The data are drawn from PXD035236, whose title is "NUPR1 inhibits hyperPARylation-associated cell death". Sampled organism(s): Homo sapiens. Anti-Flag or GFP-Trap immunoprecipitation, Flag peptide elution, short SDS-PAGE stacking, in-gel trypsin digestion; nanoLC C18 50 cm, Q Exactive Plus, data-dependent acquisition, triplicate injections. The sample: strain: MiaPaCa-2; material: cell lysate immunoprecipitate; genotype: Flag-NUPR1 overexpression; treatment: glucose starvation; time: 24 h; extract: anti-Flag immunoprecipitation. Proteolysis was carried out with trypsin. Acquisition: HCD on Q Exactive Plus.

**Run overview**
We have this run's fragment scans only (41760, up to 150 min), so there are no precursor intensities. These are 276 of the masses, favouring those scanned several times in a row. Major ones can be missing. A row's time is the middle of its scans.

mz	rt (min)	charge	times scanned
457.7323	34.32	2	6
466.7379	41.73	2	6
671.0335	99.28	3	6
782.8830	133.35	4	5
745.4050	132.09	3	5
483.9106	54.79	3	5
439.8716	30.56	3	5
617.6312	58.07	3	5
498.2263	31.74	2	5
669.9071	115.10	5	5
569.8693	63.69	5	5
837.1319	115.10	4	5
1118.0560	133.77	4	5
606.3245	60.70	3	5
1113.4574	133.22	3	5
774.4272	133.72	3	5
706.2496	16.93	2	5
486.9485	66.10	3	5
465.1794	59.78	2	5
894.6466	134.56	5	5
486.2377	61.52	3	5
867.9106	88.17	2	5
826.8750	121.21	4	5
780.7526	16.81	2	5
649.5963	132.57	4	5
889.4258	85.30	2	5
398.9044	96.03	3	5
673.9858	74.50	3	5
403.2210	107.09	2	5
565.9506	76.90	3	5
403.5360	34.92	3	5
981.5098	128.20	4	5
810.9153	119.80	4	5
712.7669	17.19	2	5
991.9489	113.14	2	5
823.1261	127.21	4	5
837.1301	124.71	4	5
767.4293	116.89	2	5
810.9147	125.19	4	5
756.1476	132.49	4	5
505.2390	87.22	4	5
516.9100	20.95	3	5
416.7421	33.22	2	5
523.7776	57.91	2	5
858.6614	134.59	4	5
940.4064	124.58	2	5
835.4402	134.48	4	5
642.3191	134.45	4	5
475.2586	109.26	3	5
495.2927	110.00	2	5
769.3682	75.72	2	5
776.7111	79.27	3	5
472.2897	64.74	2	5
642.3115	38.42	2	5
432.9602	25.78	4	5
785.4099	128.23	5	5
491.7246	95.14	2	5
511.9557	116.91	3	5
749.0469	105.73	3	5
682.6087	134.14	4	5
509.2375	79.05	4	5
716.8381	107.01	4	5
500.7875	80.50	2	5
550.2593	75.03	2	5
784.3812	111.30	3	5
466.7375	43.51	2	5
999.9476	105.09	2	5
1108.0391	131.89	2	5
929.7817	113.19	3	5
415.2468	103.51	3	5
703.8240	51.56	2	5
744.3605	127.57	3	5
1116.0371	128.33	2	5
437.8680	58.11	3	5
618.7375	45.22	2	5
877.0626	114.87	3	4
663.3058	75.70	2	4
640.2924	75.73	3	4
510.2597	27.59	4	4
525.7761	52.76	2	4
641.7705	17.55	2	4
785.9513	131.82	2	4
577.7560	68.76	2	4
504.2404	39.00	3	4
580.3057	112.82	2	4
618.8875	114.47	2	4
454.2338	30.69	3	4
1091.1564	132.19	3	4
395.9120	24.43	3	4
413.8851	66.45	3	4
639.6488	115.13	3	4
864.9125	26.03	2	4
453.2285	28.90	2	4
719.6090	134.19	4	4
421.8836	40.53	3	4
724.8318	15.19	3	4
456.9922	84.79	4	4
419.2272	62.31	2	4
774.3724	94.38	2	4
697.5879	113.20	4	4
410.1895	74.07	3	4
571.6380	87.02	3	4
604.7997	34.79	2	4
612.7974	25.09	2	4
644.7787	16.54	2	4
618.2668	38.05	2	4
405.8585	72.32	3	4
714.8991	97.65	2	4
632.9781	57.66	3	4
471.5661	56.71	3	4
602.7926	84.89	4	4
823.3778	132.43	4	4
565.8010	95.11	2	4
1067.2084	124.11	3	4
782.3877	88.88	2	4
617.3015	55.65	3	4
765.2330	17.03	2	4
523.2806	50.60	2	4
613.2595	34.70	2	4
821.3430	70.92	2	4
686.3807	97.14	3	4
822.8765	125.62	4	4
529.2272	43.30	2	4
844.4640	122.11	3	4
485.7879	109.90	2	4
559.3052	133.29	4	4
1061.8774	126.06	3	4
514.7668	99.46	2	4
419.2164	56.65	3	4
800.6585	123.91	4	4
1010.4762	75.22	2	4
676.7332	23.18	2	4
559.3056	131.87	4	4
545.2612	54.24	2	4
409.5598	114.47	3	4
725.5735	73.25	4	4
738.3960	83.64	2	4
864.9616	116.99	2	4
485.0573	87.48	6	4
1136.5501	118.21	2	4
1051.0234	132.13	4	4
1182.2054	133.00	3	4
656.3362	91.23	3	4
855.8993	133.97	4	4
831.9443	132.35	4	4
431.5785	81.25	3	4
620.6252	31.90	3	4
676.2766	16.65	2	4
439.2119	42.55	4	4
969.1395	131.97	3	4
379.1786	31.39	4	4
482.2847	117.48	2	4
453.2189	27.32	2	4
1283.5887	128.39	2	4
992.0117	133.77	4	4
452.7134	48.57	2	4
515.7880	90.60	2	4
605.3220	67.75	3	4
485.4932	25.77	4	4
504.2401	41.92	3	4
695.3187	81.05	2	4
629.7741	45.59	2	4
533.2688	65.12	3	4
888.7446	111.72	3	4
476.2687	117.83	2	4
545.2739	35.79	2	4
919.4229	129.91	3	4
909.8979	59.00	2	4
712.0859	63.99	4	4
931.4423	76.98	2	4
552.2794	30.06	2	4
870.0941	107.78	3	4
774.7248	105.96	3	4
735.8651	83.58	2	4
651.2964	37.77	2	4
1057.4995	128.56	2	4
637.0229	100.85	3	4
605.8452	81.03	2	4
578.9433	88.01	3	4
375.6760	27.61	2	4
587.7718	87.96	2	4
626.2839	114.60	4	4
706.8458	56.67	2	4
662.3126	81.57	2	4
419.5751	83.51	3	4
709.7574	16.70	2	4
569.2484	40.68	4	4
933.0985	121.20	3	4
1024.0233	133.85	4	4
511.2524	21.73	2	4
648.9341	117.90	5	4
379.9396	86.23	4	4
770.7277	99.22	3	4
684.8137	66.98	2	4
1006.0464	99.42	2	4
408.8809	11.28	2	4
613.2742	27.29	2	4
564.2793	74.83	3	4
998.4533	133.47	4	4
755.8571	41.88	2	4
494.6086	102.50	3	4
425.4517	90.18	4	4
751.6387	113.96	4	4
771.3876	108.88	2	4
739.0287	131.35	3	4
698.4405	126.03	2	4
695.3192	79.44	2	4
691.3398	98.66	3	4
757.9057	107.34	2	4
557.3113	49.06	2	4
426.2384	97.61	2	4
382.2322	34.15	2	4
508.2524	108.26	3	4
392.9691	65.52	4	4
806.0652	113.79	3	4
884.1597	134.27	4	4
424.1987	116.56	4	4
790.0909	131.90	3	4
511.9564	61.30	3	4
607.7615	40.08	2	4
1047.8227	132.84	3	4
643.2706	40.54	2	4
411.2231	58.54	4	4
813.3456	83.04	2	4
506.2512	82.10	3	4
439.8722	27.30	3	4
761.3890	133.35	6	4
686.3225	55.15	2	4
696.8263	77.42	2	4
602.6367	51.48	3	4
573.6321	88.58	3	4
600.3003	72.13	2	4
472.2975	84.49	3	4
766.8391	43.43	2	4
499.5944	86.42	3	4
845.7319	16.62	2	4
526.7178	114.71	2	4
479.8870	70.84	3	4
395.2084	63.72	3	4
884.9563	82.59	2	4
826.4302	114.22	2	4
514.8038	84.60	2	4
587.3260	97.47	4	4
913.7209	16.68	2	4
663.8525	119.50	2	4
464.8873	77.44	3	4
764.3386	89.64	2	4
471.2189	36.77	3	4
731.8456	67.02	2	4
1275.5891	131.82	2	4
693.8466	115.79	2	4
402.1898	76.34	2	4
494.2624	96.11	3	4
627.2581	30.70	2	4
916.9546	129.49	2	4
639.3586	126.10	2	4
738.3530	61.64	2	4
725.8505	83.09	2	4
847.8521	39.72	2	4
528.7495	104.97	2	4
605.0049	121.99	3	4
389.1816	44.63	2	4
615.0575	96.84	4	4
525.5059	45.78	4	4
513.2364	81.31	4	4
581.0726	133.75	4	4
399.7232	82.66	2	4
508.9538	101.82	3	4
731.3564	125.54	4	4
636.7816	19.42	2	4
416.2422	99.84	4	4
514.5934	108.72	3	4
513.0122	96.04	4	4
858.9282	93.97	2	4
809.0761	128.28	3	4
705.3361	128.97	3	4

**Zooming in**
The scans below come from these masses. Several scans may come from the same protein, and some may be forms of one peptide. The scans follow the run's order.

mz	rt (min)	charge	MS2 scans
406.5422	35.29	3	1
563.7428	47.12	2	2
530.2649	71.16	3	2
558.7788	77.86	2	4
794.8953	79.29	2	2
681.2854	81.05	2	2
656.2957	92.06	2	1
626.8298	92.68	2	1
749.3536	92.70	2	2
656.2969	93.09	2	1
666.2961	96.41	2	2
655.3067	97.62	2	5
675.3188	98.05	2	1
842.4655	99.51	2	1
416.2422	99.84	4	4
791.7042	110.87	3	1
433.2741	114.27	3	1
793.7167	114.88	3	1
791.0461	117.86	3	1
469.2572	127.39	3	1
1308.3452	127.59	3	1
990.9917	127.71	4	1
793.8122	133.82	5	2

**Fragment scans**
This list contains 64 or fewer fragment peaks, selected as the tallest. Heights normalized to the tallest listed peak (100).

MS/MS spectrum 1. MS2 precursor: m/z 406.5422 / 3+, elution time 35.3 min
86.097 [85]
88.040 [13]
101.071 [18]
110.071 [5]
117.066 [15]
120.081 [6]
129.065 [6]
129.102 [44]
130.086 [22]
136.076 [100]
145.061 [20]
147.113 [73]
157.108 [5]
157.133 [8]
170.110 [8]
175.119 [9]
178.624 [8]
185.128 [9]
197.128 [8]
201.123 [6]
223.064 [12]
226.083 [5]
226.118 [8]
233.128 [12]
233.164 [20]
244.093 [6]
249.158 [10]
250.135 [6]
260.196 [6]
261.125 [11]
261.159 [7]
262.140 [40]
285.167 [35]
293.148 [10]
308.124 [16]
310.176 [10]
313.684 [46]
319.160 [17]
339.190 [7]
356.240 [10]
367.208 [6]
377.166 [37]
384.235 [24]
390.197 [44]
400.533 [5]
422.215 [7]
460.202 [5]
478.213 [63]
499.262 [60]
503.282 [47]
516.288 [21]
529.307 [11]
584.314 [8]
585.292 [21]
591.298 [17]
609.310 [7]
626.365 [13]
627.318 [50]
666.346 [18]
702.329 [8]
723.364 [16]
Fragment assignments:
m/z 147.113: y_1 +K
m/z 262.140: y_2 +D
m/z 377.166: y_3 +N[Deamidated]
m/z 478.213: y_4 +T
m/z 591.298: y_5 +L
m/z 285.167: b_2 +RQ
m/z 384.235: b_3 +V
m/z 499.262: b_4 +D
m/z 250.135: b_4++
m/z 627.318: b_5 +Q
m/z 129.102: y_1-H2O
m/z 130.086: y_1-NH3
m/z 460.202: y_4-H2O
m/z 702.329: y_6-NH3
m/z 367.208: b_3-NH3
m/z 609.310: b_5-H2O
m/z 356.240: a_3
m/z 244.093: DQ internal
m/z 86.097: immonium L/I
m/z 88.040: immonium D
m/z 101.071: immonium Q
Possible peptides: {"RQVDQLTN[Deamidated]DK": "99%"}
Protein: Vimentin (VIM, P08670)

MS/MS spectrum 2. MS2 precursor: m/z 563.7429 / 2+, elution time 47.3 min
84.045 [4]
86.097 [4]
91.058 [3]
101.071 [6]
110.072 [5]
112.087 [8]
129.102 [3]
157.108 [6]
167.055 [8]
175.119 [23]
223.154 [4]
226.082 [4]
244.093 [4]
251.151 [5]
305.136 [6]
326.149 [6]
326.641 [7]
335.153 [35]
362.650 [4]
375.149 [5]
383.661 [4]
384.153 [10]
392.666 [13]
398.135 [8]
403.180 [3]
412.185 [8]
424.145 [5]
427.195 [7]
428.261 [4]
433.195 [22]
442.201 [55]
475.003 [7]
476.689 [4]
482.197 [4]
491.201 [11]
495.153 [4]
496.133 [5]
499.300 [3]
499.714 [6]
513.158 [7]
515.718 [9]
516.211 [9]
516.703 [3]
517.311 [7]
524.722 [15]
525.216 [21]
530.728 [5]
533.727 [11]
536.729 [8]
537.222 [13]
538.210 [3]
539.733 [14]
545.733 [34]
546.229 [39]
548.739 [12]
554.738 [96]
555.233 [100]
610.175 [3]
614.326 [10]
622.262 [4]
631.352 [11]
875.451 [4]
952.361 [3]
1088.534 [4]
Fragment assignments:
m/z 175.119: y_1 +R
m/z 517.311: y_5
m/z 631.352: y_6 +N
m/z 392.666: y_7++ +D[Cation:Ca]
m/z 442.201: y_8++ +V
m/z 499.714: y_9++ +D
m/z 244.093: b_2 +QD
m/z 496.133: b_4 +VD[Cation:Ca]
m/z 610.175: b_5 +N
m/z 952.361: b_9
m/z 157.108: y_1-H2O
m/z 428.261: y_4-H2O
m/z 499.300: y_5-H2O
m/z 614.326: y_6-NH3
m/z 383.661: y_7-H2O++
m/z 384.153: y_7-NH3++
m/z 433.195: y_8-H2O++
m/z 491.201: y_9-NH3++
m/z 226.082: b_2-H2O
m/z 101.071: a_1
m/z 554.738: prec-H2O++
m/z 555.233: prec-NH3++
m/z 84.045: immonium Q-NH3
m/z 86.097: immonium L/I
m/z 112.087: immonium R-NH3
Possible peptides: {"QDVDNASLAR + a calcium ion in place of two protons (+37.947 Da) (site open)": "90%"}
Protein: Vimentin (VIM, P08670)

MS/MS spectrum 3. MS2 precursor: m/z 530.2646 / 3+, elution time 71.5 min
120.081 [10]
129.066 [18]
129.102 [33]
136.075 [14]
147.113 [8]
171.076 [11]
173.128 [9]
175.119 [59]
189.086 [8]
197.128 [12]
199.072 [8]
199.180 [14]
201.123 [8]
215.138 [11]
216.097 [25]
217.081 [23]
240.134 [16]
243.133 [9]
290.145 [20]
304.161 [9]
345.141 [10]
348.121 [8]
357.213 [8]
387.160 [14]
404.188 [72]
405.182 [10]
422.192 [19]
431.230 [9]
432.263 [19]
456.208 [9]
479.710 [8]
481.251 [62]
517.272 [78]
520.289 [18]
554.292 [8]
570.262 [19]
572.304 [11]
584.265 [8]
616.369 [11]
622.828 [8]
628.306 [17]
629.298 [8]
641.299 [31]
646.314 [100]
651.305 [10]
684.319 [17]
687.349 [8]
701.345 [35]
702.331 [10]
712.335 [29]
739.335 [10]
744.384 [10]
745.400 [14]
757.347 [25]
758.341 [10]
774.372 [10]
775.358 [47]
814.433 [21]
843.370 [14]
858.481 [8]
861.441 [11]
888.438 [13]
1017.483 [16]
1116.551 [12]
Fragment assignments:
m/z 175.119: y_1 +R
m/z 290.145: y_2 +D
m/z 404.188: y_3 +N
m/z 517.272: y_4 +L
m/z 646.314: y_5 +E
m/z 775.358: y_6 +Q[Deamidated]
m/z 888.438: y_7 +L
m/z 1017.483: y_8 +E
m/z 1116.551: y_9 +V
m/z 622.828: y_10++ +K
m/z 687.349: y_11++ +E
m/z 216.097: b_2 +TN
m/z 345.141: b_3 +E
m/z 572.304: b_5 +KV
m/z 701.345: b_6 +E
m/z 814.433: b_7 +L
m/z 387.160: y_3-NH3
m/z 628.306: y_5-H2O
m/z 757.347: y_6-H2O
m/z 199.072: b_2-NH3
m/z 456.208: b_4-NH3
m/z 554.292: b_5-H2O
m/z 684.319: b_6-NH3
m/z 215.138: EL-CO internal
m/z 243.133: EL internal
m/z 357.213: EKV internal
Possible peptides: {"TNEKVELQ[Deamidated]ELNDR": "99%"}
Protein: Vimentin (VIM, P08670) (or a close relative)

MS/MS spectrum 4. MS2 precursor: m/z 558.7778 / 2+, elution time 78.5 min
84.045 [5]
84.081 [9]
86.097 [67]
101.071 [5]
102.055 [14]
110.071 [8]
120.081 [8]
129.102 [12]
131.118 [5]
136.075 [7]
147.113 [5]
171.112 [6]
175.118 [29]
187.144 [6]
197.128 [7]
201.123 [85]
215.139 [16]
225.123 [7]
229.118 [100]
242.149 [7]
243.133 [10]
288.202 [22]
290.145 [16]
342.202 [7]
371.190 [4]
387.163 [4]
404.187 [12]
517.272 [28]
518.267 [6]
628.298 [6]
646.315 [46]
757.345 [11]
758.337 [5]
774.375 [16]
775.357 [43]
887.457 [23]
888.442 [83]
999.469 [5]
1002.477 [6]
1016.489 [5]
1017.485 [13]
Against scan 3, this peptide measures about 472.23 Da lighter. Recurring here: that scan's y_1, y_2, y_3, y_4, y_5, y_6, y_7 and y_8. Moved by the same mass: scan 3's b_6 to 229.118 (b_2 here), b_7 to 342.202 (b_3 here).
Fragment assignments:
m/z 175.118: y_1 +R
m/z 290.145: y_2 +D
m/z 404.187: y_3 +N
m/z 517.272: y_4 +L
m/z 646.315: y_5 +E
m/z 775.357: y_6 +Q[Deamidated]
m/z 888.442: y_7 +L
m/z 1017.485: y_8 +E
m/z 229.118: b_2 +VE
m/z 342.202: b_3 +L
m/z 387.163: y_3-NH3
m/z 628.298: y_5-H2O
m/z 757.345: y_6-H2O
m/z 758.337: y_6-NH3
m/z 999.469: y_8-H2O
m/z 201.123: a_2
m/z 215.139: EL-CO internal
m/z 225.123: EL-H2O internal
m/z 243.133: EL internal
m/z 84.045: immonium E-H2O
m/z 86.097: immonium L/I
m/z 102.055: immonium E
Possible peptides: {"VELQ[Deamidated]ELNDR": "99%"}
Protein: Vimentin (VIM, P08670) (or a close relative)

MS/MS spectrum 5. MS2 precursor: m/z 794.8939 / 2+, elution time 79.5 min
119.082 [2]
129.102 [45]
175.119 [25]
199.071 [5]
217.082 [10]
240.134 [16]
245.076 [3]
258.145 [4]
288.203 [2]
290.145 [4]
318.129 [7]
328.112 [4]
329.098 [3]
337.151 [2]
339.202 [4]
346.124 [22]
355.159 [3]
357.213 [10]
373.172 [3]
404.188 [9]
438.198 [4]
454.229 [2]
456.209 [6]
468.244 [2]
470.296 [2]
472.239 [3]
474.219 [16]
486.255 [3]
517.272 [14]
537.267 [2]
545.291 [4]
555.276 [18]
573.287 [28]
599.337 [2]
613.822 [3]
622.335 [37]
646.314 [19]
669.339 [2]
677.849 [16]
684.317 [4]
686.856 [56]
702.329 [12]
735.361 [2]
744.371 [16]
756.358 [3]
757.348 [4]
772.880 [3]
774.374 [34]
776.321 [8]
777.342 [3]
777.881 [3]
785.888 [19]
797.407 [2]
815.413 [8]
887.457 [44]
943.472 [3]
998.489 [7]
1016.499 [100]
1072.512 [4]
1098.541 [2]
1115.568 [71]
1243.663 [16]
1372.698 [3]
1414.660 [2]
The same neutral mass as scan 3, at another charge, but 8 min later. A modification may sit on another residue here, which would move the fragments between the two sites. Shared peaks include scan 3's y_1, y_2, y_3, y_4 and y_5.
Fragment assignments:
m/z 175.119: y_1 +R
m/z 290.145: y_2 +D
m/z 404.188: y_3 +N
m/z 517.272: y_4 +L
m/z 646.314: y_5 +E
m/z 774.374: y_6 +Q
m/z 887.457: y_7 +L
m/z 1016.499: y_8 +E
m/z 1115.568: y_9 +V
m/z 1243.663: y_10 +K
m/z 622.335: y_10++
m/z 1372.698: y_11 +E
m/z 686.856: y_11++
m/z 744.371: y_12++ +N[Deamidated]
m/z 217.082: b_2 +TN[Deamidated]
m/z 346.124: b_3 +E
m/z 474.219: b_4 +K
m/z 573.287: b_5 +V
m/z 702.329: b_6 +E
m/z 815.413: b_7 +L
m/z 943.472: b_8 +Q
m/z 472.239: b_8++
m/z 1072.512: b_9 +E
m/z 1414.660: b_12 +LND
m/z 756.358: y_6-H2O
m/z 757.348: y_6-NH3
m/z 998.489: y_8-H2O
m/z 1098.541: y_9-NH3
m/z 613.822: y_10-NH3++
m/z 677.849: y_11-H2O++
m/z 735.361: y_12-H2O++
m/z 199.071: b_2-H2O
m/z 328.112: b_3-H2O
m/z 329.098: b_3-NH3
m/z 456.209: b_4-H2O
m/z 555.276: b_5-H2O
m/z 684.317: b_6-H2O
m/z 797.407: b_7-H2O
m/z 318.129: a_3
m/z 545.291: a_5
m/z 785.888: prec-H2O++
m/z 240.134: EK-H2O internal
m/z 245.076: N[Deamidated]E internal
m/z 258.145: EK internal
m/z 339.202: EKV-H2O internal
m/z 355.159: N[Deamidated]EK-H2O internal
m/z 357.213: EKV internal
m/z 373.172: N[Deamidated]EK internal
m/z 470.296: KVEL internal
m/z 486.255: EKVE internal
Possible peptides: {"TN[Deamidated]EKVELQELNDR": "99%"}
Protein: Vimentin (VIM, P08670) (or a close relative)

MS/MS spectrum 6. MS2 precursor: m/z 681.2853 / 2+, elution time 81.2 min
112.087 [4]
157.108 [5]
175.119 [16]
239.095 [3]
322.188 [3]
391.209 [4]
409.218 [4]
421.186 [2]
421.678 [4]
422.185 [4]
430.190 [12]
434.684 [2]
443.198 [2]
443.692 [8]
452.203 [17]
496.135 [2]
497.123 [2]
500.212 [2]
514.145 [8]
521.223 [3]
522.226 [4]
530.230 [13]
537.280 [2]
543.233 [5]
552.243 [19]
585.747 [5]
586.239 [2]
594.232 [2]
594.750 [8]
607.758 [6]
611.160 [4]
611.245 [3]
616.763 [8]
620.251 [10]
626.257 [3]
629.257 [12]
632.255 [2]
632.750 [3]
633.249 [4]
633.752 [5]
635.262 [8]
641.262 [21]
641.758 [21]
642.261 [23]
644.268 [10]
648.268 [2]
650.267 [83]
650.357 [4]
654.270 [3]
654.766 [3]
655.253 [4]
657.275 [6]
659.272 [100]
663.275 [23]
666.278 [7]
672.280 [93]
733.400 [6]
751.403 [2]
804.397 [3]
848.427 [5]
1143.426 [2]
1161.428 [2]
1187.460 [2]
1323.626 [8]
Fragment assignments: none
Possible peptides: unknown

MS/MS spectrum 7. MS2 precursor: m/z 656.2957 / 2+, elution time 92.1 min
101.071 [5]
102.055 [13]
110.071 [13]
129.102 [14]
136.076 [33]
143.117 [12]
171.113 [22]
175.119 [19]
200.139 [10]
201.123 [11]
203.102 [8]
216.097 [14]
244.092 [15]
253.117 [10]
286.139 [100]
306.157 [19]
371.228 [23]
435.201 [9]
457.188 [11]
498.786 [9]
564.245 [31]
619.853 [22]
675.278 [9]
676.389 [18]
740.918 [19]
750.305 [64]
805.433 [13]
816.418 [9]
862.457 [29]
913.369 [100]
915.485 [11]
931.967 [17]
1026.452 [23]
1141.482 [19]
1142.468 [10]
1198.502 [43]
Fragment assignments:
m/z 175.119: y_1 +R
m/z 306.157: y_2 +M
m/z 435.201: y_3 +E
m/z 564.245: y_4 +E
m/z 750.305: y_5 +E[Carbamidomethyl]
m/z 913.369: y_6 +Y
m/z 457.188: y_6++
m/z 1026.452: y_7 +L
m/z 1141.482: y_8 +D
m/z 1198.502: y_9 +G
m/z 171.113: b_2 +LG
m/z 286.139: b_3 +D
m/z 143.117: a_2
m/z 102.055: immonium E
m/z 136.076: immonium Y
Possible peptides: {"LGDLYE[Carbamidomethyl]EEMR": "70%", "something unlisted": "30%"}
Protein: Vimentin (VIM, P08670), if the peptide is right

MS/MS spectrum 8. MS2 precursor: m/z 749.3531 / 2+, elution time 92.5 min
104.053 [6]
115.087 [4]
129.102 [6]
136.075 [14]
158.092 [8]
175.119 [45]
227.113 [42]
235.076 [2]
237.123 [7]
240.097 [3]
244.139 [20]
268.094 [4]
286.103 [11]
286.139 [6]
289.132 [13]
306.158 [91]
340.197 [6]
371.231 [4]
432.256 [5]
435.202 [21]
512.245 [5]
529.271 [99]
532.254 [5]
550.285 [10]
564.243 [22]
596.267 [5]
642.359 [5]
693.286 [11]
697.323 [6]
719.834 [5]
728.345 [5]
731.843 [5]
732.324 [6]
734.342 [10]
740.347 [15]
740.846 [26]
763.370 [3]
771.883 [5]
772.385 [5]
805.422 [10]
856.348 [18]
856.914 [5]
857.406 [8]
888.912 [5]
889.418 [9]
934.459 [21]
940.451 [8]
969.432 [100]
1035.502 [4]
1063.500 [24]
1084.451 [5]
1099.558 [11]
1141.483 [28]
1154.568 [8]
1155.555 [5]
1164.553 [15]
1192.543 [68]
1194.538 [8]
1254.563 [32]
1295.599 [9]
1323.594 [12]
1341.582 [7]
Fragment assignments:
m/z 175.119: y_1 +R
m/z 306.158: y_2 +M
m/z 435.202: y_3 +E
m/z 564.243: y_4 +E
m/z 693.286: y_5 +E
m/z 856.348: y_6 +Y
m/z 969.432: y_7 +L
m/z 1084.451: y_8 +D
m/z 1141.483: y_9 +G
m/z 1254.563: y_10 +L
m/z 244.139: b_2 +SR
m/z 529.271: b_5 +LGD
m/z 642.359: b_6 +L
m/z 805.422: b_7 +Y
m/z 934.459: b_8 +E
m/z 1063.500: b_9 +E
m/z 532.254: b_9++
m/z 1192.543: b_10 +E
m/z 1323.594: b_11 +M
m/z 158.092: y_1-NH3
m/z 289.132: y_2-NH3
m/z 697.323: y_11-NH3++
m/z 227.113: b_2-NH3
m/z 340.197: b_3-NH3
m/z 512.245: b_5-NH3
m/z 1035.502: a_9
m/z 1164.553: a_10
m/z 740.347: prec-H2O++
m/z 286.139: LGD internal
m/z 104.053: immonium M
m/z 136.075: immonium Y
m/z 740.846: prec-H2O++ isotope
Possible peptides: {"SRLGDLYEEEMR": "99%"}
Protein: Vimentin (VIM, P08670)

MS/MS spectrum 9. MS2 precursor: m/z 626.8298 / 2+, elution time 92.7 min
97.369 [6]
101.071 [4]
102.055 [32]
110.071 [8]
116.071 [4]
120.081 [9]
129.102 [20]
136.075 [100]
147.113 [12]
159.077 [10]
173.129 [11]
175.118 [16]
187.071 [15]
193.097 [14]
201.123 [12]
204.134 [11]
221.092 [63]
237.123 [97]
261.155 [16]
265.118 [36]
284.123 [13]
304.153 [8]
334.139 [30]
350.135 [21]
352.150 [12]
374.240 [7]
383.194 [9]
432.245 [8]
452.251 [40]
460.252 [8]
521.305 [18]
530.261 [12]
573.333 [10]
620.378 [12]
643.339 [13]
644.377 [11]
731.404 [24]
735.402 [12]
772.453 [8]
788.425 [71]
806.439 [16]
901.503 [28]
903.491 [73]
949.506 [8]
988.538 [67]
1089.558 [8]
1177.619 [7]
Fragment assignments:
m/z 304.153: y_3 +PST
m/z 460.252: y_4 +R
m/z 573.333: y_5 +L
m/z 644.377: y_6 +A
m/z 731.404: y_7 +S
m/z 788.425: y_8 +G
m/z 901.503: y_9 +L
m/z 988.538: y_10 +S
m/z 265.118: b_2 +TY
m/z 352.150: b_3 +S
m/z 949.506: b_9
m/z 102.055: y_1-H2O
m/z 334.139: b_3-H2O
m/z 237.123: a_2
m/z 159.077: SA internal
m/z 173.129: SL-CO internal
m/z 201.123: SL internal
m/z 136.075: immonium Y
Possible peptides: {"TYSLGSALRPST": "99%"}
Protein: Vimentin (VIM, P08670)

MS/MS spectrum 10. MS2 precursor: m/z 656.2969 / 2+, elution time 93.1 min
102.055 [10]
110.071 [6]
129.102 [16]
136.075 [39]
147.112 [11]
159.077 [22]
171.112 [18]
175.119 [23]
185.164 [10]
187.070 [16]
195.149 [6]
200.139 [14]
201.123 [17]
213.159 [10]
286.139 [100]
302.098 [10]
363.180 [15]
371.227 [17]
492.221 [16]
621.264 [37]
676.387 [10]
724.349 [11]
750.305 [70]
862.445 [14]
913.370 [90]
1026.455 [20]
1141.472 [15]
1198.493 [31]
Fragment assignments:
m/z 175.119: y_1 +R
m/z 363.180: y_2 +M[Carbamidomethyl]
m/z 492.221: y_3 +E
m/z 621.264: y_4 +E
m/z 750.305: y_5 +E
m/z 913.370: y_6 +Y
m/z 1026.455: y_7 +L
m/z 1141.472: y_8 +D
m/z 1198.493: y_9 +G
m/z 171.112: b_2 +LG
m/z 286.139: b_3 +D
m/z 102.055: immonium E
m/z 136.075: immonium Y
Possible peptides: {"LGDLYEEEM[Carbamidomethyl]R": "65%", "LGDLYEEE[Carbamidomethyl]MR": "10%", "something unlisted": "25%"}
Localization is not certain.
Protein: Vimentin (VIM, P08670), if the peptide is right

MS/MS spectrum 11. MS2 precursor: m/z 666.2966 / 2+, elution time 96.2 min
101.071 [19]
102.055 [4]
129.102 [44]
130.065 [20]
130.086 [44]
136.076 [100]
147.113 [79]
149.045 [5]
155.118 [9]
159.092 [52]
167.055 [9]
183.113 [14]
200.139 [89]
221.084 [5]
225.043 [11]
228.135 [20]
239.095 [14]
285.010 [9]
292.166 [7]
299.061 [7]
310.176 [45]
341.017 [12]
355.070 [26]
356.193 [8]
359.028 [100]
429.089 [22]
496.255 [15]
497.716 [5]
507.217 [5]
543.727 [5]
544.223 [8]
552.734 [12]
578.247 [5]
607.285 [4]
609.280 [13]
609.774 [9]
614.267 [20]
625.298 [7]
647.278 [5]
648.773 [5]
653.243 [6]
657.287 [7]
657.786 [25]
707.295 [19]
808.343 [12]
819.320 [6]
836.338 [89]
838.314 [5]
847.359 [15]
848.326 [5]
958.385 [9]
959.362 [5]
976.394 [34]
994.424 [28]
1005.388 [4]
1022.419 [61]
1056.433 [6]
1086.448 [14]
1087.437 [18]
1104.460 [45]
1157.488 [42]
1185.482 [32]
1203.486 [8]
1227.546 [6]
Fragment assignments:
m/z 147.113: y_1 +K
m/z 310.176: y_2 +Y
m/z 496.255: y_3 +W
m/z 625.298: y_4 +E
m/z 847.359: y_6 +AE[Cation:Na]
m/z 976.394: y_7 +E
m/z 1104.460: y_8 +Q
m/z 552.734: y_8++
m/z 609.280: y_9++ +L
m/z 228.135: b_2 +NL
m/z 356.193: b_3 +Q
m/z 707.295: b_6 +EAE[Cation:Na]
m/z 836.338: b_7 +E
m/z 1022.419: b_8 +W
m/z 1185.482: b_9 +Y
m/z 129.102: y_1-H2O
m/z 130.086: y_1-NH3
m/z 292.166: y_2-H2O
m/z 607.285: y_4-H2O
m/z 958.385: y_7-H2O
m/z 1086.448: y_8-H2O
m/z 1087.437: y_8-NH3
m/z 543.727: y_8-H2O++
m/z 544.223: y_8-NH3++
m/z 819.320: b_7-NH3
m/z 1005.388: b_8-NH3
m/z 200.139: a_2
m/z 808.343: a_7
m/z 994.424: a_8
m/z 1157.488: a_9
m/z 657.287: prec-H2O++
m/z 657.786: prec-NH3++
m/z 101.071: immonium Q
m/z 102.055: immonium E
m/z 136.076: immonium Y
m/z 159.092: immonium W
Possible peptides: {"NLQEAEEWYK with a sodium ion in place of a proton (+21.982 Da) (unlocalised)": "90%"}
Protein: Vimentin (VIM, P08670) (or a close relative)

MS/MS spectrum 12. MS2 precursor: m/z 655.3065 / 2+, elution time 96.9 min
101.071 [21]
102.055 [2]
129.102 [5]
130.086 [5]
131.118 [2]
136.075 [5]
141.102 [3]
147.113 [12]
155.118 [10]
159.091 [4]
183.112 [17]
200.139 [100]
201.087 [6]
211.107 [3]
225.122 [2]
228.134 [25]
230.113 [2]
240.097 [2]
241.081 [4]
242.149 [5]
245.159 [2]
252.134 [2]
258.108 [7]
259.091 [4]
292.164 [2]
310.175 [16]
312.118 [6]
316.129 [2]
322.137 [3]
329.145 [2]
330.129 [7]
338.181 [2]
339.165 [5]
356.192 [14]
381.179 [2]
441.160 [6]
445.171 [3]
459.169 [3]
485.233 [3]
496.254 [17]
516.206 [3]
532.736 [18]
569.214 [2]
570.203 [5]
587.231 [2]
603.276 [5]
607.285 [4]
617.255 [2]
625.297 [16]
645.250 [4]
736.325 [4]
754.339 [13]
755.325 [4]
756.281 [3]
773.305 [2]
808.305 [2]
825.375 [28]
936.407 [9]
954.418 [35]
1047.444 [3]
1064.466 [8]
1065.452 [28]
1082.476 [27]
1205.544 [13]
Compared with scan 11, this peptide measures about 21.98 Da lighter. The peaks in common include scan 11's b_2, b_3, y_1, y_2, y_3 and y_4. Moved by the same mass: that scan's y_6 to 825.375, y_7 to 954.418, y_8 to 1082.476.
Fragment assignments:
m/z 147.113: y_1 +K
m/z 310.175: y_2 +Y
m/z 496.254: y_3 +W
m/z 625.297: y_4 +E
m/z 754.339: y_5 +E
m/z 825.375: y_6 +A
m/z 954.418: y_7 +E
m/z 1082.476: y_8 +Q
m/z 228.134: b_2 +NL
m/z 356.192: b_3 +Q
m/z 485.233: b_4 +E
m/z 129.102: y_1-H2O
m/z 130.086: y_1-NH3
m/z 292.164: y_2-H2O
m/z 607.285: y_4-H2O
m/z 736.325: y_5-H2O
m/z 936.407: y_7-H2O
m/z 1064.466: y_8-H2O
m/z 1065.452: y_8-NH3
m/z 532.736: y_8-H2O++
m/z 211.107: b_2-NH3
m/z 338.181: b_3-H2O
m/z 339.165: b_3-NH3
m/z 200.139: a_2
m/z 201.087: EA internal
m/z 230.113: QE-CO internal
m/z 240.097: QE-H2O internal
m/z 241.081: EE-H2O internal
m/z 242.149: LQ internal
m/z 258.108: QE internal
m/z 259.091: EE internal
m/z 312.118: EAE-H2O internal
m/z 316.129: EW internal
m/z 329.145: QEA internal
m/z 330.129: EAE internal
m/z 445.171: EEW internal
m/z 459.169: EAEE internal
m/z 516.206: AEEW internal
m/z 101.071: immonium Q
m/z 102.055: immonium E
m/z 136.075: immonium Y
m/z 159.091: immonium W
Possible peptides: {"NLQEAEEWYK": "99%"}
Protein: Vimentin (VIM, P08670) (or a close relative)

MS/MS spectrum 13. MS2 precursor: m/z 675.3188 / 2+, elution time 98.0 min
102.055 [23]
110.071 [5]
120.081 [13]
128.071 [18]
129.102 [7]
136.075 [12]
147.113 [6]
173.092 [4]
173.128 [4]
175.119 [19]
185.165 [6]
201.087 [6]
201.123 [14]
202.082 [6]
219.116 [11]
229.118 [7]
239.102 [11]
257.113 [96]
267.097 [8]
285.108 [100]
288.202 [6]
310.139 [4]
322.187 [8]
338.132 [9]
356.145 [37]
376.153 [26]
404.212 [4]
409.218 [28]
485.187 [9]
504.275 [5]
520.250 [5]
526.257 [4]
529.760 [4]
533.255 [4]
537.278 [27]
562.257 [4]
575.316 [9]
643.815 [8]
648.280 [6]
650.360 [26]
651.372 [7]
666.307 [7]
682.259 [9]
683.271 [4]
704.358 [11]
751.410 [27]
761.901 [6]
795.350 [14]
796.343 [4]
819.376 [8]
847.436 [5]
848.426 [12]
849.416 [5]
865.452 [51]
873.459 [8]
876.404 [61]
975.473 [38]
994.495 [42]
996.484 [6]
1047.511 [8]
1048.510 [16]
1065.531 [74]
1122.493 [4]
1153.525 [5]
Fragment assignments:
m/z 175.119: y_1 +R
m/z 322.187: y_2 +F
m/z 409.218: y_3 +S
m/z 537.278: y_4 +Q
m/z 650.360: y_5 +L
m/z 751.410: y_6 +T
m/z 865.452: y_7 +N
m/z 994.495: y_8 +E
m/z 1065.531: y_9 +A
m/z 285.108: b_2 +[Delta:H(2)C(2)]-EE
m/z 356.145: b_3 +A
m/z 485.187: b_4 +E
m/z 520.250: y_4-NH3
m/z 847.436: y_7-H2O
m/z 848.426: y_7-NH3
m/z 1047.511: y_9-H2O
m/z 1048.510: y_9-NH3
m/z 267.097: b_2-H2O
m/z 338.132: b_3-H2O
m/z 795.350: b_7-H2O
m/z 128.071: a_1
m/z 257.113: a_2
m/z 666.307: prec-H2O++
m/z 173.092: EA-CO internal
m/z 201.087: EA internal
m/z 102.055: immonium E
m/z 120.081: immonium F
Possible peptides: {"[Delta:H(2)C(2)]-EEAENTLQSFR": "85%", "something unlisted": "15%"}
Protein: Vimentin (VIM, P08670)

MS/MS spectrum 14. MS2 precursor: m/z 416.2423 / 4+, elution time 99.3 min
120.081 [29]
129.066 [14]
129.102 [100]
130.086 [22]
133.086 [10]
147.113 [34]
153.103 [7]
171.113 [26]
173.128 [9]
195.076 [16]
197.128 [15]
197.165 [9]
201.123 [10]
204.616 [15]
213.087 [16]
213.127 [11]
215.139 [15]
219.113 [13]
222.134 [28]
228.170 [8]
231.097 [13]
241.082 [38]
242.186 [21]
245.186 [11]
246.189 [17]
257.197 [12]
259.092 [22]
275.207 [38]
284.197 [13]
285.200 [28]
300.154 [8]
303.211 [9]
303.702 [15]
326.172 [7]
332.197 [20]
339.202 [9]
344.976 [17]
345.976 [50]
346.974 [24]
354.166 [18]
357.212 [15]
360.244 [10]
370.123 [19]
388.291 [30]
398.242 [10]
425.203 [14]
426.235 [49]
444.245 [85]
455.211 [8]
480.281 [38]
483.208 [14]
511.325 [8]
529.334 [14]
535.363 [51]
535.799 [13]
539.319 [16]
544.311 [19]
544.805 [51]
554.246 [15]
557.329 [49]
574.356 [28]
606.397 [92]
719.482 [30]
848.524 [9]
Fragment assignments:
m/z 147.113: y_1 +K
m/z 275.207: y_2 +K
m/z 388.291: y_3 +L
m/z 535.363: y_4 +F
m/z 606.397: y_5 +A
m/z 303.702: y_5++
m/z 719.482: y_6 +I
m/z 360.244: y_6++
m/z 848.524: y_7 +E
m/z 228.170: b_2 +KV
m/z 357.212: b_3 +E
m/z 444.245: b_4 +S
m/z 557.329: b_5 +L
m/z 129.102: y_1-H2O
m/z 130.086: y_1-NH3
m/z 257.197: y_2-H2O
m/z 480.281: y_8-H2O++
m/z 544.311: y_9-H2O++
m/z 544.805: y_9-NH3++
m/z 339.202: b_3-H2O
m/z 426.235: b_4-H2O
m/z 539.319: b_5-H2O
m/z 529.334: a_5
m/z 173.128: SL-CO internal
m/z 201.123: SL internal
m/z 219.113: AF internal
m/z 231.097: EE-CO internal
m/z 241.082: EE-H2O internal
m/z 242.186: LK internal
m/z 259.092: EE internal
m/z 332.197: IAF internal
m/z 120.081: immonium F
Possible peptides: {"KVESLQEEIAFLKK": "99%"}
Protein: Vimentin (VIM, P08670)

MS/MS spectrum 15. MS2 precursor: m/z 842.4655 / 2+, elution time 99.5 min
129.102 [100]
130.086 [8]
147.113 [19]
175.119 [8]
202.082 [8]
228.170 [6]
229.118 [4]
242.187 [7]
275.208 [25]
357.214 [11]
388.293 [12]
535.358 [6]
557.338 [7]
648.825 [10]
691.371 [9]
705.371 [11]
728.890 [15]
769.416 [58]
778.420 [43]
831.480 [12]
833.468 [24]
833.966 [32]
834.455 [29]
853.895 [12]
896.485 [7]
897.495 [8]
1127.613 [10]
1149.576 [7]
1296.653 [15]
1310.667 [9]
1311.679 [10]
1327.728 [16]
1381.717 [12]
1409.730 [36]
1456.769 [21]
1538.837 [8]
Relative to scan 14, the neutral mass is about 21.98 Da heavier. Shared peaks include that scan's b_2, b_3, b_5, y_1, y_2, y_3 and y_4.
Fragment assignments:
m/z 147.113: y_1 +K
m/z 275.208: y_2 +K
m/z 388.293: y_3 +L
m/z 535.358: y_4 +F
m/z 1127.613: y_9
m/z 1327.728: y_11 +SL
m/z 1456.769: y_12 +E
m/z 728.890: y_12++
m/z 778.420: y_13++ +V
m/z 228.170: b_2 +KV
m/z 357.214: b_3 +E
m/z 557.338: b_5 +SL
m/z 1149.576: b_10
m/z 1296.653: b_11 +F
m/z 648.825: b_11++
m/z 1409.730: b_12 +L
m/z 705.371: b_12++
m/z 769.416: b_13++ +K
m/z 129.102: y_1-H2O
m/z 130.086: y_1-NH3
m/z 833.468: prec-H2O++
m/z 833.966: prec-NH3++
m/z 229.118: VE internal
m/z 242.187: LK internal
Possible peptides: {"KVESLQEEIAFLKK and a sodium ion in place of a proton (+21.982 Da), position not fixed by the fragments": "90%"}
Protein: Vimentin (VIM, P08670)

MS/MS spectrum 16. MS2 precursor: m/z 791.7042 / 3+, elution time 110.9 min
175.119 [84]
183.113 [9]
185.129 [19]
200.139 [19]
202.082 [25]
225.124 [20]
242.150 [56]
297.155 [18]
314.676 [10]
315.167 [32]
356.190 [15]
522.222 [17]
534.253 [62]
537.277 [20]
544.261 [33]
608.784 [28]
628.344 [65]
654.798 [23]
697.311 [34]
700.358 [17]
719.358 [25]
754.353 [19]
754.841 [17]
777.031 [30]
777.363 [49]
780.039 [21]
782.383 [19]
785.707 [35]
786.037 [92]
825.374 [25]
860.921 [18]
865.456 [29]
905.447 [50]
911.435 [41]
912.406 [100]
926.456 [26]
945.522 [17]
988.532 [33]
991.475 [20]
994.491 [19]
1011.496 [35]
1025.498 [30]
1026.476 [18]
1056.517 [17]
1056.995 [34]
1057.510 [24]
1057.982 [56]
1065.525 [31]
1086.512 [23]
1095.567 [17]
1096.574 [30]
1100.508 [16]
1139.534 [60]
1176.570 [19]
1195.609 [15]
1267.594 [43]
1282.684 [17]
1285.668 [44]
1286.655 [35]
Relative to scan 13, this peptide measures about 1023.47 Da heavier. The peaks in common include that scan's y_1, y_4, y_7, y_8 and y_9.
Fragment assignments:
m/z 175.119: y_1 +R
m/z 537.277: y_4 +QSF
m/z 865.456: y_7 +NTL
m/z 994.491: y_8 +E
m/z 1065.525: y_9 +A
m/z 860.921: y_14++
m/z 926.456: y_15++ +M
m/z 242.150: b_2 +LQ
m/z 522.222: b_4 +E[Cation:Na]E
m/z 654.798: b_10++
m/z 754.841: b_12++ +AE
m/z 1026.476: b_17++
m/z 1176.570: y_10-H2O
m/z 1057.982: y_17-NH3++
m/z 225.124: b_2-NH3
m/z 785.707: prec-H2O+++
m/z 786.037: prec-NH3+++
Possible peptides: {"LQEEMLQREEAENTLQSFR with a sodium ion in place of a proton (+21.982 Da) (unlocalised)": "90%"}
Protein: Vimentin (VIM, P08670)

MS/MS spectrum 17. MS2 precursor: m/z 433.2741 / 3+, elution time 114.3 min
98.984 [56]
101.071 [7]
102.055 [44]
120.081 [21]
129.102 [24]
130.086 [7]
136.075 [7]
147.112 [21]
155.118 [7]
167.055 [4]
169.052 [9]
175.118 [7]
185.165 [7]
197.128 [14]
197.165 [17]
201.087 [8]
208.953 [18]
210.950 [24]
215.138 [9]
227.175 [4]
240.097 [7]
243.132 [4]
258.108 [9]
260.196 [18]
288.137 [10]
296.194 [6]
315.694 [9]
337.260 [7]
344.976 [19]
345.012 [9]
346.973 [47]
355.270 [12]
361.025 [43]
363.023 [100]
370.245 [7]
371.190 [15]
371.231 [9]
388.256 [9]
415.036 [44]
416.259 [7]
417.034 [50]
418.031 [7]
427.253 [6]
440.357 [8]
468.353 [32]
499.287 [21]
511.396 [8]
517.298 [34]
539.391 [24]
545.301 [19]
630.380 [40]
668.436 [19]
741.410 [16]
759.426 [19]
Fragment assignments:
m/z 147.112: y_1 +K
m/z 260.196: y_2 +L
m/z 388.256: y_3 +Q
m/z 517.298: y_4 +E
m/z 630.380: y_5 +L
m/z 315.694: y_5++
m/z 759.426: y_6 +E
m/z 355.270: b_3 +KIL
m/z 468.353: b_4 +L
m/z 539.391: b_5 +A
m/z 668.436: b_6 +E
m/z 129.102: y_1-H2O
m/z 130.086: y_1-NH3
m/z 370.245: y_3-H2O
m/z 371.231: y_3-NH3
m/z 499.287: y_4-H2O
m/z 741.410: y_6-H2O
m/z 337.260: b_3-H2O
m/z 440.357: a_4
m/z 511.396: a_5
m/z 371.190: LEQ internal
m/z 427.253: LLAE internal
m/z 101.071: immonium Q
m/z 102.055: immonium E
Possible peptides: {"KILLAELEQLK": "99%"}
Protein: Vimentin (VIM, P08670)

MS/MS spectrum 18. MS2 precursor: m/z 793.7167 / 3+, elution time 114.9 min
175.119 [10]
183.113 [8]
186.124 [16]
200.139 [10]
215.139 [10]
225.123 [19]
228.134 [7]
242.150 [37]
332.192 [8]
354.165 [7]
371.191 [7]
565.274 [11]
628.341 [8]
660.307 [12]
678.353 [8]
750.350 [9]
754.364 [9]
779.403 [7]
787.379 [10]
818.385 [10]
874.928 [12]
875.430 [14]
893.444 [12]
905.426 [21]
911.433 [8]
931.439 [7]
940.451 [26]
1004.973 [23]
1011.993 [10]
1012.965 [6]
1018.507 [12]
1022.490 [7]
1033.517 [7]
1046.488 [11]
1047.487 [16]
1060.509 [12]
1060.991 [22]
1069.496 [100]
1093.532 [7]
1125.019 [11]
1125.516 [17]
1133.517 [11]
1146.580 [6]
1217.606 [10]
Fragment assignments:
m/z 175.119: y_1 +R
m/z 565.274: y_4 +QS[Formyl]F
m/z 678.353: y_5 +L
m/z 779.403: y_6 +T
m/z 893.444: y_7 +N
m/z 1022.490: y_8 +E
m/z 1093.532: y_9 +A
m/z 754.364: y_12++ +REE
m/z 818.385: y_13++ +Q
m/z 874.928: y_14++ +L
m/z 940.451: y_15++ +M
m/z 1004.973: y_16++ +E
m/z 1069.496: y_17++ +E
m/z 1133.517: y_18++ +Q
m/z 242.150: b_2 +LQ
m/z 371.191: b_3 +E
m/z 875.430: y_7-H2O
m/z 931.439: y_15-H2O++
m/z 1060.991: y_17-NH3++
m/z 1125.019: y_18-NH3++
m/z 225.123: b_2-NH3
m/z 354.165: b_3-NH3
m/z 215.139: TL internal
m/z 1125.516: y_18-NH3++ isotope
Possible peptides: {"LQEEMLQREEAENTLQS[Formyl]FR": "85%", "something unlisted": "15%"}
Protein: Vimentin (VIM, P08670)

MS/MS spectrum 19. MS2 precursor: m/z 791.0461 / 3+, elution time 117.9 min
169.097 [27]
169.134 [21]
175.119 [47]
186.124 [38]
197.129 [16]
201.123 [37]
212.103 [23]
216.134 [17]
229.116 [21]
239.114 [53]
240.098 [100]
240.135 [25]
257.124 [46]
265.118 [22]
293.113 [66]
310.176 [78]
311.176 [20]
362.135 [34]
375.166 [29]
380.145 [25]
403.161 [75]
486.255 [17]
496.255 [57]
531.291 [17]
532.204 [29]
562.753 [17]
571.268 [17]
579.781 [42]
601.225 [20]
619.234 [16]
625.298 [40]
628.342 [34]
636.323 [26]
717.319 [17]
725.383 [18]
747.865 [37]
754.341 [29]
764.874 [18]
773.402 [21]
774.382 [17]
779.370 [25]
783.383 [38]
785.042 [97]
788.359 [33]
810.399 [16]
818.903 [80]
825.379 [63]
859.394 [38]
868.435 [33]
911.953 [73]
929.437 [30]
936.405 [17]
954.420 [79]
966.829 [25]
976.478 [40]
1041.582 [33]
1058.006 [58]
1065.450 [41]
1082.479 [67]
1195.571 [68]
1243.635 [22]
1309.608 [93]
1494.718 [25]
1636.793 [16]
Against scan 12, this peptide measures about 1061.52 Da heavier. Recurring here: that scan's y_2, y_3, y_4, y_5, y_6, y_7 and y_8.
Fragment assignments:
m/z 310.176: y_2 +YK
m/z 496.255: y_3 +W
m/z 625.298: y_4 +E
m/z 754.341: y_5 +E
m/z 825.379: y_6 +A
m/z 954.420: y_7 +E
m/z 1082.479: y_8 +Q
m/z 1195.571: y_9 +L
m/z 1309.608: y_10 +N
m/z 1494.718: y_11 +K[Carbamidomethyl]
m/z 747.865: y_11++
m/z 783.383: y_12++ +A
m/z 1636.793: y_13 +A
m/z 818.903: y_13++
m/z 868.435: y_14++ +V
m/z 911.953: y_15++ +S
m/z 976.478: y_16++ +E
m/z 1058.006: y_17++ +Y
m/z 257.124: b_2 +QQ
m/z 936.405: y_7-H2O
m/z 1065.450: y_8-NH3
m/z 774.382: y_12-H2O++
m/z 239.114: b_2-H2O
m/z 240.098: b_2-NH3
m/z 403.161: b_3-NH3
m/z 532.204: b_4-NH3
m/z 619.234: b_5-NH3
m/z 717.319: b_6-H2O
m/z 788.359: b_7-H2O
m/z 859.394: b_8-H2O
m/z 579.781: b_10-H2O++
m/z 636.323: b_11-H2O++
m/z 764.874: b_13-H2O++
m/z 929.437: b_16-H2O++
m/z 785.042: prec-H2O+++
m/z 265.118: YE-CO internal
m/z 293.113: YE internal
m/z 362.135: YES-H2O internal
m/z 380.145: YES internal
Possible peptides: {"QQYESVAAK[Carbamidomethyl]NLQEAEEWYK": "90%"}
Protein: Vimentin (VIM, P08670)

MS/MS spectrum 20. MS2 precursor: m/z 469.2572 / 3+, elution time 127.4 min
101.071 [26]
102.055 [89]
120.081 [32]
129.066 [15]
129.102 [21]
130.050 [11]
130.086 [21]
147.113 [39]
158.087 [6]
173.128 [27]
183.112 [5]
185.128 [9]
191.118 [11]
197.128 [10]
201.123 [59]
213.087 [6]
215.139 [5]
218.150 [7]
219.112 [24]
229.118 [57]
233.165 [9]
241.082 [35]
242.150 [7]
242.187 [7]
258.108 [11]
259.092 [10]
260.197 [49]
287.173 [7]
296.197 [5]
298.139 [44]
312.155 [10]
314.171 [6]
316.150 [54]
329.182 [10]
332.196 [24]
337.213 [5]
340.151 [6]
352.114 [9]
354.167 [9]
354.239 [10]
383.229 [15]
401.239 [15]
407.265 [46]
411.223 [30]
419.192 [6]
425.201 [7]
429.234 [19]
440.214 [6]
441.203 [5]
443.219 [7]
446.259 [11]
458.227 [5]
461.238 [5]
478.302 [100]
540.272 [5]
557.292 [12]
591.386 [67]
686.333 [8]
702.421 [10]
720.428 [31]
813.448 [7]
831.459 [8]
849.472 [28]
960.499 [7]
Fragment assignments:
m/z 147.113: y_1 +K
m/z 260.197: y_2 +L
m/z 407.265: y_3 +F
m/z 478.302: y_4 +A
m/z 591.386: y_5 +I
m/z 296.197: y_5++
m/z 720.428: y_6 +E
m/z 849.472: y_7 +E
m/z 229.118: b_2 +VE
m/z 316.150: b_3 +S
m/z 429.234: b_4 +L
m/z 557.292: b_5 +Q
m/z 686.333: b_6 +E
m/z 129.102: y_1-H2O
m/z 130.086: y_1-NH3
m/z 242.187: y_2-H2O
m/z 702.421: y_6-H2O
m/z 831.459: y_7-H2O
m/z 960.499: y_8-NH3
m/z 298.139: b_3-H2O
m/z 411.223: b_4-H2O
m/z 201.123: a_2
m/z 401.239: a_4
m/z 185.128: IA internal
m/z 191.118: AF-CO internal
m/z 219.112: AF internal
m/z 241.082: EE-H2O internal
m/z 242.150: LQ internal
m/z 258.108: QE internal
m/z 259.092: EE internal
m/z 314.171: EIA internal
m/z 329.182: SLQ internal
m/z 332.196: IAF internal
m/z 458.227: ESLQ internal
m/z 461.238: EIAF internal
m/z 101.071: immonium Q
m/z 102.055: immonium E
m/z 120.081: immonium F
Possible peptides: {"VESLQEEIAFLK": "99%"}
Protein: Vimentin (VIM, P08670)

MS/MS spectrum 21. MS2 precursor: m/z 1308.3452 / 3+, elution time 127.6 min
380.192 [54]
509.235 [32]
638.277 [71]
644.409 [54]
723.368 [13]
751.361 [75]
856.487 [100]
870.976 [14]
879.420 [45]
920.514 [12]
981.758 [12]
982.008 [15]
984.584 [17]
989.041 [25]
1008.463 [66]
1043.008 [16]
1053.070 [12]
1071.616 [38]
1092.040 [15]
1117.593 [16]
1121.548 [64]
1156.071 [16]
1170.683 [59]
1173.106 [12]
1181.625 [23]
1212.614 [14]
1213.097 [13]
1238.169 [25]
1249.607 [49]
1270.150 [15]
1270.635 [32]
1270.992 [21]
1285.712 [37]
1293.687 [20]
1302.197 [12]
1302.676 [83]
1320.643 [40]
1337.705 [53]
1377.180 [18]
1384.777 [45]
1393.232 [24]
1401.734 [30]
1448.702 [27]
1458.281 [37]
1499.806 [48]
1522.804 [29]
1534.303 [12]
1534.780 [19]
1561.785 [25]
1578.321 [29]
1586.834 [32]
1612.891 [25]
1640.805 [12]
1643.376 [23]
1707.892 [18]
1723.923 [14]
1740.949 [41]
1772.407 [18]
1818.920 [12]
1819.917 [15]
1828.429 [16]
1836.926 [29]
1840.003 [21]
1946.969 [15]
Fragment assignments:
m/z 644.409: y_6
m/z 856.487: y_8 +PD
m/z 984.584: y_9 +K
m/z 1071.616: y_10 +S
m/z 1170.683: y_11 +V
m/z 1285.712: y_12 +D
m/z 1384.777: y_13 +V
m/z 1499.806: y_14 +D
m/z 1612.891: y_15 +I
m/z 1740.949: y_16 +Q
m/z 870.976: y_16++
m/z 1840.003: y_17 +V
m/z 920.514: y_17++
m/z 989.041: y_18++ +H
m/z 1053.070: y_19++ +Q
m/z 1117.593: y_20++ +E
m/z 1181.625: y_21++ +Q
m/z 1238.169: y_22++ +I
m/z 1302.197: y_23++ +Q
m/z 1337.705: y_24++ +A
m/z 1401.734: y_25++ +Q
m/z 1458.281: y_26++ +L
m/z 1522.804: y_27++ +E
m/z 1586.834: y_28++ +Q
m/z 1643.376: y_29++ +I
m/z 1707.892: y_30++ +E
m/z 1772.407: y_31++ +E
m/z 1836.926: y_32++ +E
m/z 380.192: b_3 +LHE
m/z 509.235: b_4 +E
m/z 638.277: b_5 +E
m/z 751.361: b_6 +I
m/z 879.420: b_7 +Q
m/z 1008.463: b_8 +E
m/z 1121.548: b_9 +L
m/z 1249.607: b_10 +Q
m/z 1320.643: b_11 +A
m/z 1448.702: b_12 +Q
m/z 1561.785: b_13 +I
m/z 1092.040: b_18++
m/z 1156.071: b_19++ +Q
m/z 1212.614: b_20++ +I
m/z 1377.180: b_23++ +DVD
m/z 1723.923: y_16-NH3
m/z 1173.106: y_21-NH3++
m/z 1293.687: y_23-NH3++
m/z 1393.232: y_25-NH3++
m/z 1578.321: y_28-NH3++
m/z 1828.429: y_32-NH3++
m/z 723.368: a_6
m/z 1302.676: prec-NH3+++
Possible peptides: {"LHEEEIQELQAQIQEQHVQIDVDVSKPDLTAALR": "99%"}
Protein: Vimentin (VIM, P08670)

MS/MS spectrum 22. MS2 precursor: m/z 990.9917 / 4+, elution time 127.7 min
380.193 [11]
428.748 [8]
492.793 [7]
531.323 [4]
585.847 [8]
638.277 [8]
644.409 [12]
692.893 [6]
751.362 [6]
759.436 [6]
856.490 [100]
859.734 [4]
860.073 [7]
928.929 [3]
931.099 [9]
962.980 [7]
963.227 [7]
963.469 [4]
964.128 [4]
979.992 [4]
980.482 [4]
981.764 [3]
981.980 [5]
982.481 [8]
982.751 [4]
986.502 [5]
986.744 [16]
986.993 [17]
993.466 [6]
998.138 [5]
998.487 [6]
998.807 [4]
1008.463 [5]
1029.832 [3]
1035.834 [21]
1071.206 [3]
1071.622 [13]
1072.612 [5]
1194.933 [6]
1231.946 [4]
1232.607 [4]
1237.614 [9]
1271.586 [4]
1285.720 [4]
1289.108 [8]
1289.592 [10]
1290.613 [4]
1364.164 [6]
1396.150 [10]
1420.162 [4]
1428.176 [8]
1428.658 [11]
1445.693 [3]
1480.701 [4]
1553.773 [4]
Fragment assignments:
m/z 531.323: y_5
m/z 644.409: y_6 +L
m/z 759.436: y_7 +D
m/z 856.490: y_8 +P
m/z 428.748: y_8++
m/z 492.793: y_9++ +K
m/z 1071.622: y_10 +S
m/z 585.847: y_11++ +V
m/z 1285.720: y_12 +D
m/z 692.893: y_13++ +V
m/z 1237.614: y_32+++
m/z 380.193: b_3 +LHE
m/z 638.277: b_5 +EE
m/z 751.362: b_6 +I
m/z 1008.463: b_8 +QE
m/z 928.929: b_15++
m/z 1289.108: b_21++
m/z 859.734: b_21+++
m/z 1396.150: b_23++ +VD
m/z 931.099: b_23+++
m/z 1445.693: b_24++ +V
m/z 964.128: b_24+++
m/z 1035.834: b_26+++ +SK
m/z 1480.701: b_25-NH3++
m/z 986.502: prec-H2O++++
m/z 986.744: prec-NH3++++
m/z 860.073: b_21+++ isotope
m/z 986.993: prec-NH3++++ isotope
Possible peptides: {"LHEEEIQELQAQIQEQHVQIDVDVSKPDLTAALR and a calcium ion in place of two protons (+37.947 Da), position not fixed by the fragments": "40%", "something unlisted": "60%"}
Protein: Vimentin (VIM, P08670), if the peptide is right

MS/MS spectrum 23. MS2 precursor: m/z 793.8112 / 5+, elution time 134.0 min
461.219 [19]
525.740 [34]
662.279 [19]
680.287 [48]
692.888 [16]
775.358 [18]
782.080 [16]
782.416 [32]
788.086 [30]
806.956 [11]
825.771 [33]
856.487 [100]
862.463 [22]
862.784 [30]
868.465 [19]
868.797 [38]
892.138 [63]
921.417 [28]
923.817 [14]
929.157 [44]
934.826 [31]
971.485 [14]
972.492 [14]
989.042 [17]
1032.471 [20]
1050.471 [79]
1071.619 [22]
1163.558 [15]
Fragment assignments:
m/z 856.487: y_8
m/z 1071.619: y_10 +SK
m/z 692.888: y_13++ +VDV
m/z 806.956: y_15++ +ID
m/z 989.042: y_18++ +HVQ
m/z 788.086: y_21+++ +QEQ
m/z 825.771: y_22+++ +I
m/z 868.465: y_23+++ +Q
m/z 892.138: y_24+++ +A
m/z 934.826: y_25+++ +Q
m/z 680.287: b_5
m/z 921.417: b_7 +IQ
m/z 461.219: b_7++
m/z 1050.471: b_8 +E
m/z 525.740: b_8++
m/z 1163.558: b_9 +L
m/z 862.463: y_16-NH3++
m/z 662.279: b_5-H2O
m/z 775.358: b_6-H2O
m/z 1032.471: b_8-H2O
m/z 868.797: y_23+++ isotope
Possible peptides: {"[Acetyl]-LHEEEIQELQAQIQEQHVQIDVDVSKPDLTAALR": "40%", "something unlisted": "60%"}
Protein: Vimentin (VIM, P08670), if the peptide is right

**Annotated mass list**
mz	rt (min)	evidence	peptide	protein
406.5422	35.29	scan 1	RQVDQLTN[Deamidated]DK	VIM
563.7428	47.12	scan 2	QDVDNASLAR, carrying a calcium ion in place of two protons (+37.947 Da) at an undetermined site	VIM
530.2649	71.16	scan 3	TNEKVELQ[Deamidated]ELNDR	VIM (or a close relative)
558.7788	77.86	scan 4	VELQ[Deamidated]ELNDR	VIM (or a close relative)
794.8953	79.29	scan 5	TN[Deamidated]EKVELQELNDR	VIM (or a close relative)
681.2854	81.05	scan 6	unlabelled	-
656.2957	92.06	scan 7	LGDLYE[Carbamidomethyl]EEMR (uncertain)	VIM, if the peptide is right
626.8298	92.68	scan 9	TYSLGSALRPST	VIM
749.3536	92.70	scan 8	SRLGDLYEEEMR	VIM
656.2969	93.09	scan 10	LGDLYEEEM[Carbamidomethyl]R (uncertain)	VIM, if the peptide is right
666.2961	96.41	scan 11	NLQEAEEWYK with a sodium ion in place of a proton (+21.982 Da) (unlocalised)	VIM (or a close relative)
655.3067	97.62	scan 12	NLQEAEEWYK	VIM (or a close relative)
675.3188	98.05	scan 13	[Delta:H(2)C(2)]-EEAENTLQSFR	VIM
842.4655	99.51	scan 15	KVESLQEEIAFLKK and a sodium ion in place of a proton (+21.982 Da), position not fixed by the fragments	VIM
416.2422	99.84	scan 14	KVESLQEEIAFLKK	VIM
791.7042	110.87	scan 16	LQEEMLQREEAENTLQSFR + a sodium ion in place of a proton (+21.982 Da) (site open)	VIM
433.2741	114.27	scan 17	KILLAELEQLK	VIM
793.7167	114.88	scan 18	LQEEMLQREEAENTLQS[Formyl]FR	VIM
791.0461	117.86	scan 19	QQYESVAAK[Carbamidomethyl]NLQEAEEWYK	VIM
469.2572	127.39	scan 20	VESLQEEIAFLK	VIM
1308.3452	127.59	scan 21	LHEEEIQELQAQIQEQHVQIDVDVSKPDLTAALR	VIM
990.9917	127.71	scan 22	LHEEEIQELQAQIQEQHVQIDVDVSKPDLTAALR with a calcium ion in place of two protons (+37.947 Da); the site is not settled (only a guess)	VIM, if the peptide is right
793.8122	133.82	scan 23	[Acetyl]-LHEEEIQELQAQIQEQHVQIDVDVSKPDLTAALR (only a guess)	VIM, if the peptide is right

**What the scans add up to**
- Scans 1, 2, 3, 4, 5, 8, 9, 11, 12, 13, 14, 15, 16, 17, 18, 19, 20 and 21: 14 peptides of Vimentin (VIM, P08670). These scans cover residues 37-48, 101-113, 129-139, 144-155, 159-168, 189-217, 223-270 and 274-292 of its 466 residues. 3 of the peptides could also come from a close relative. Scans 7, 10, 22 and 23 may belong here too.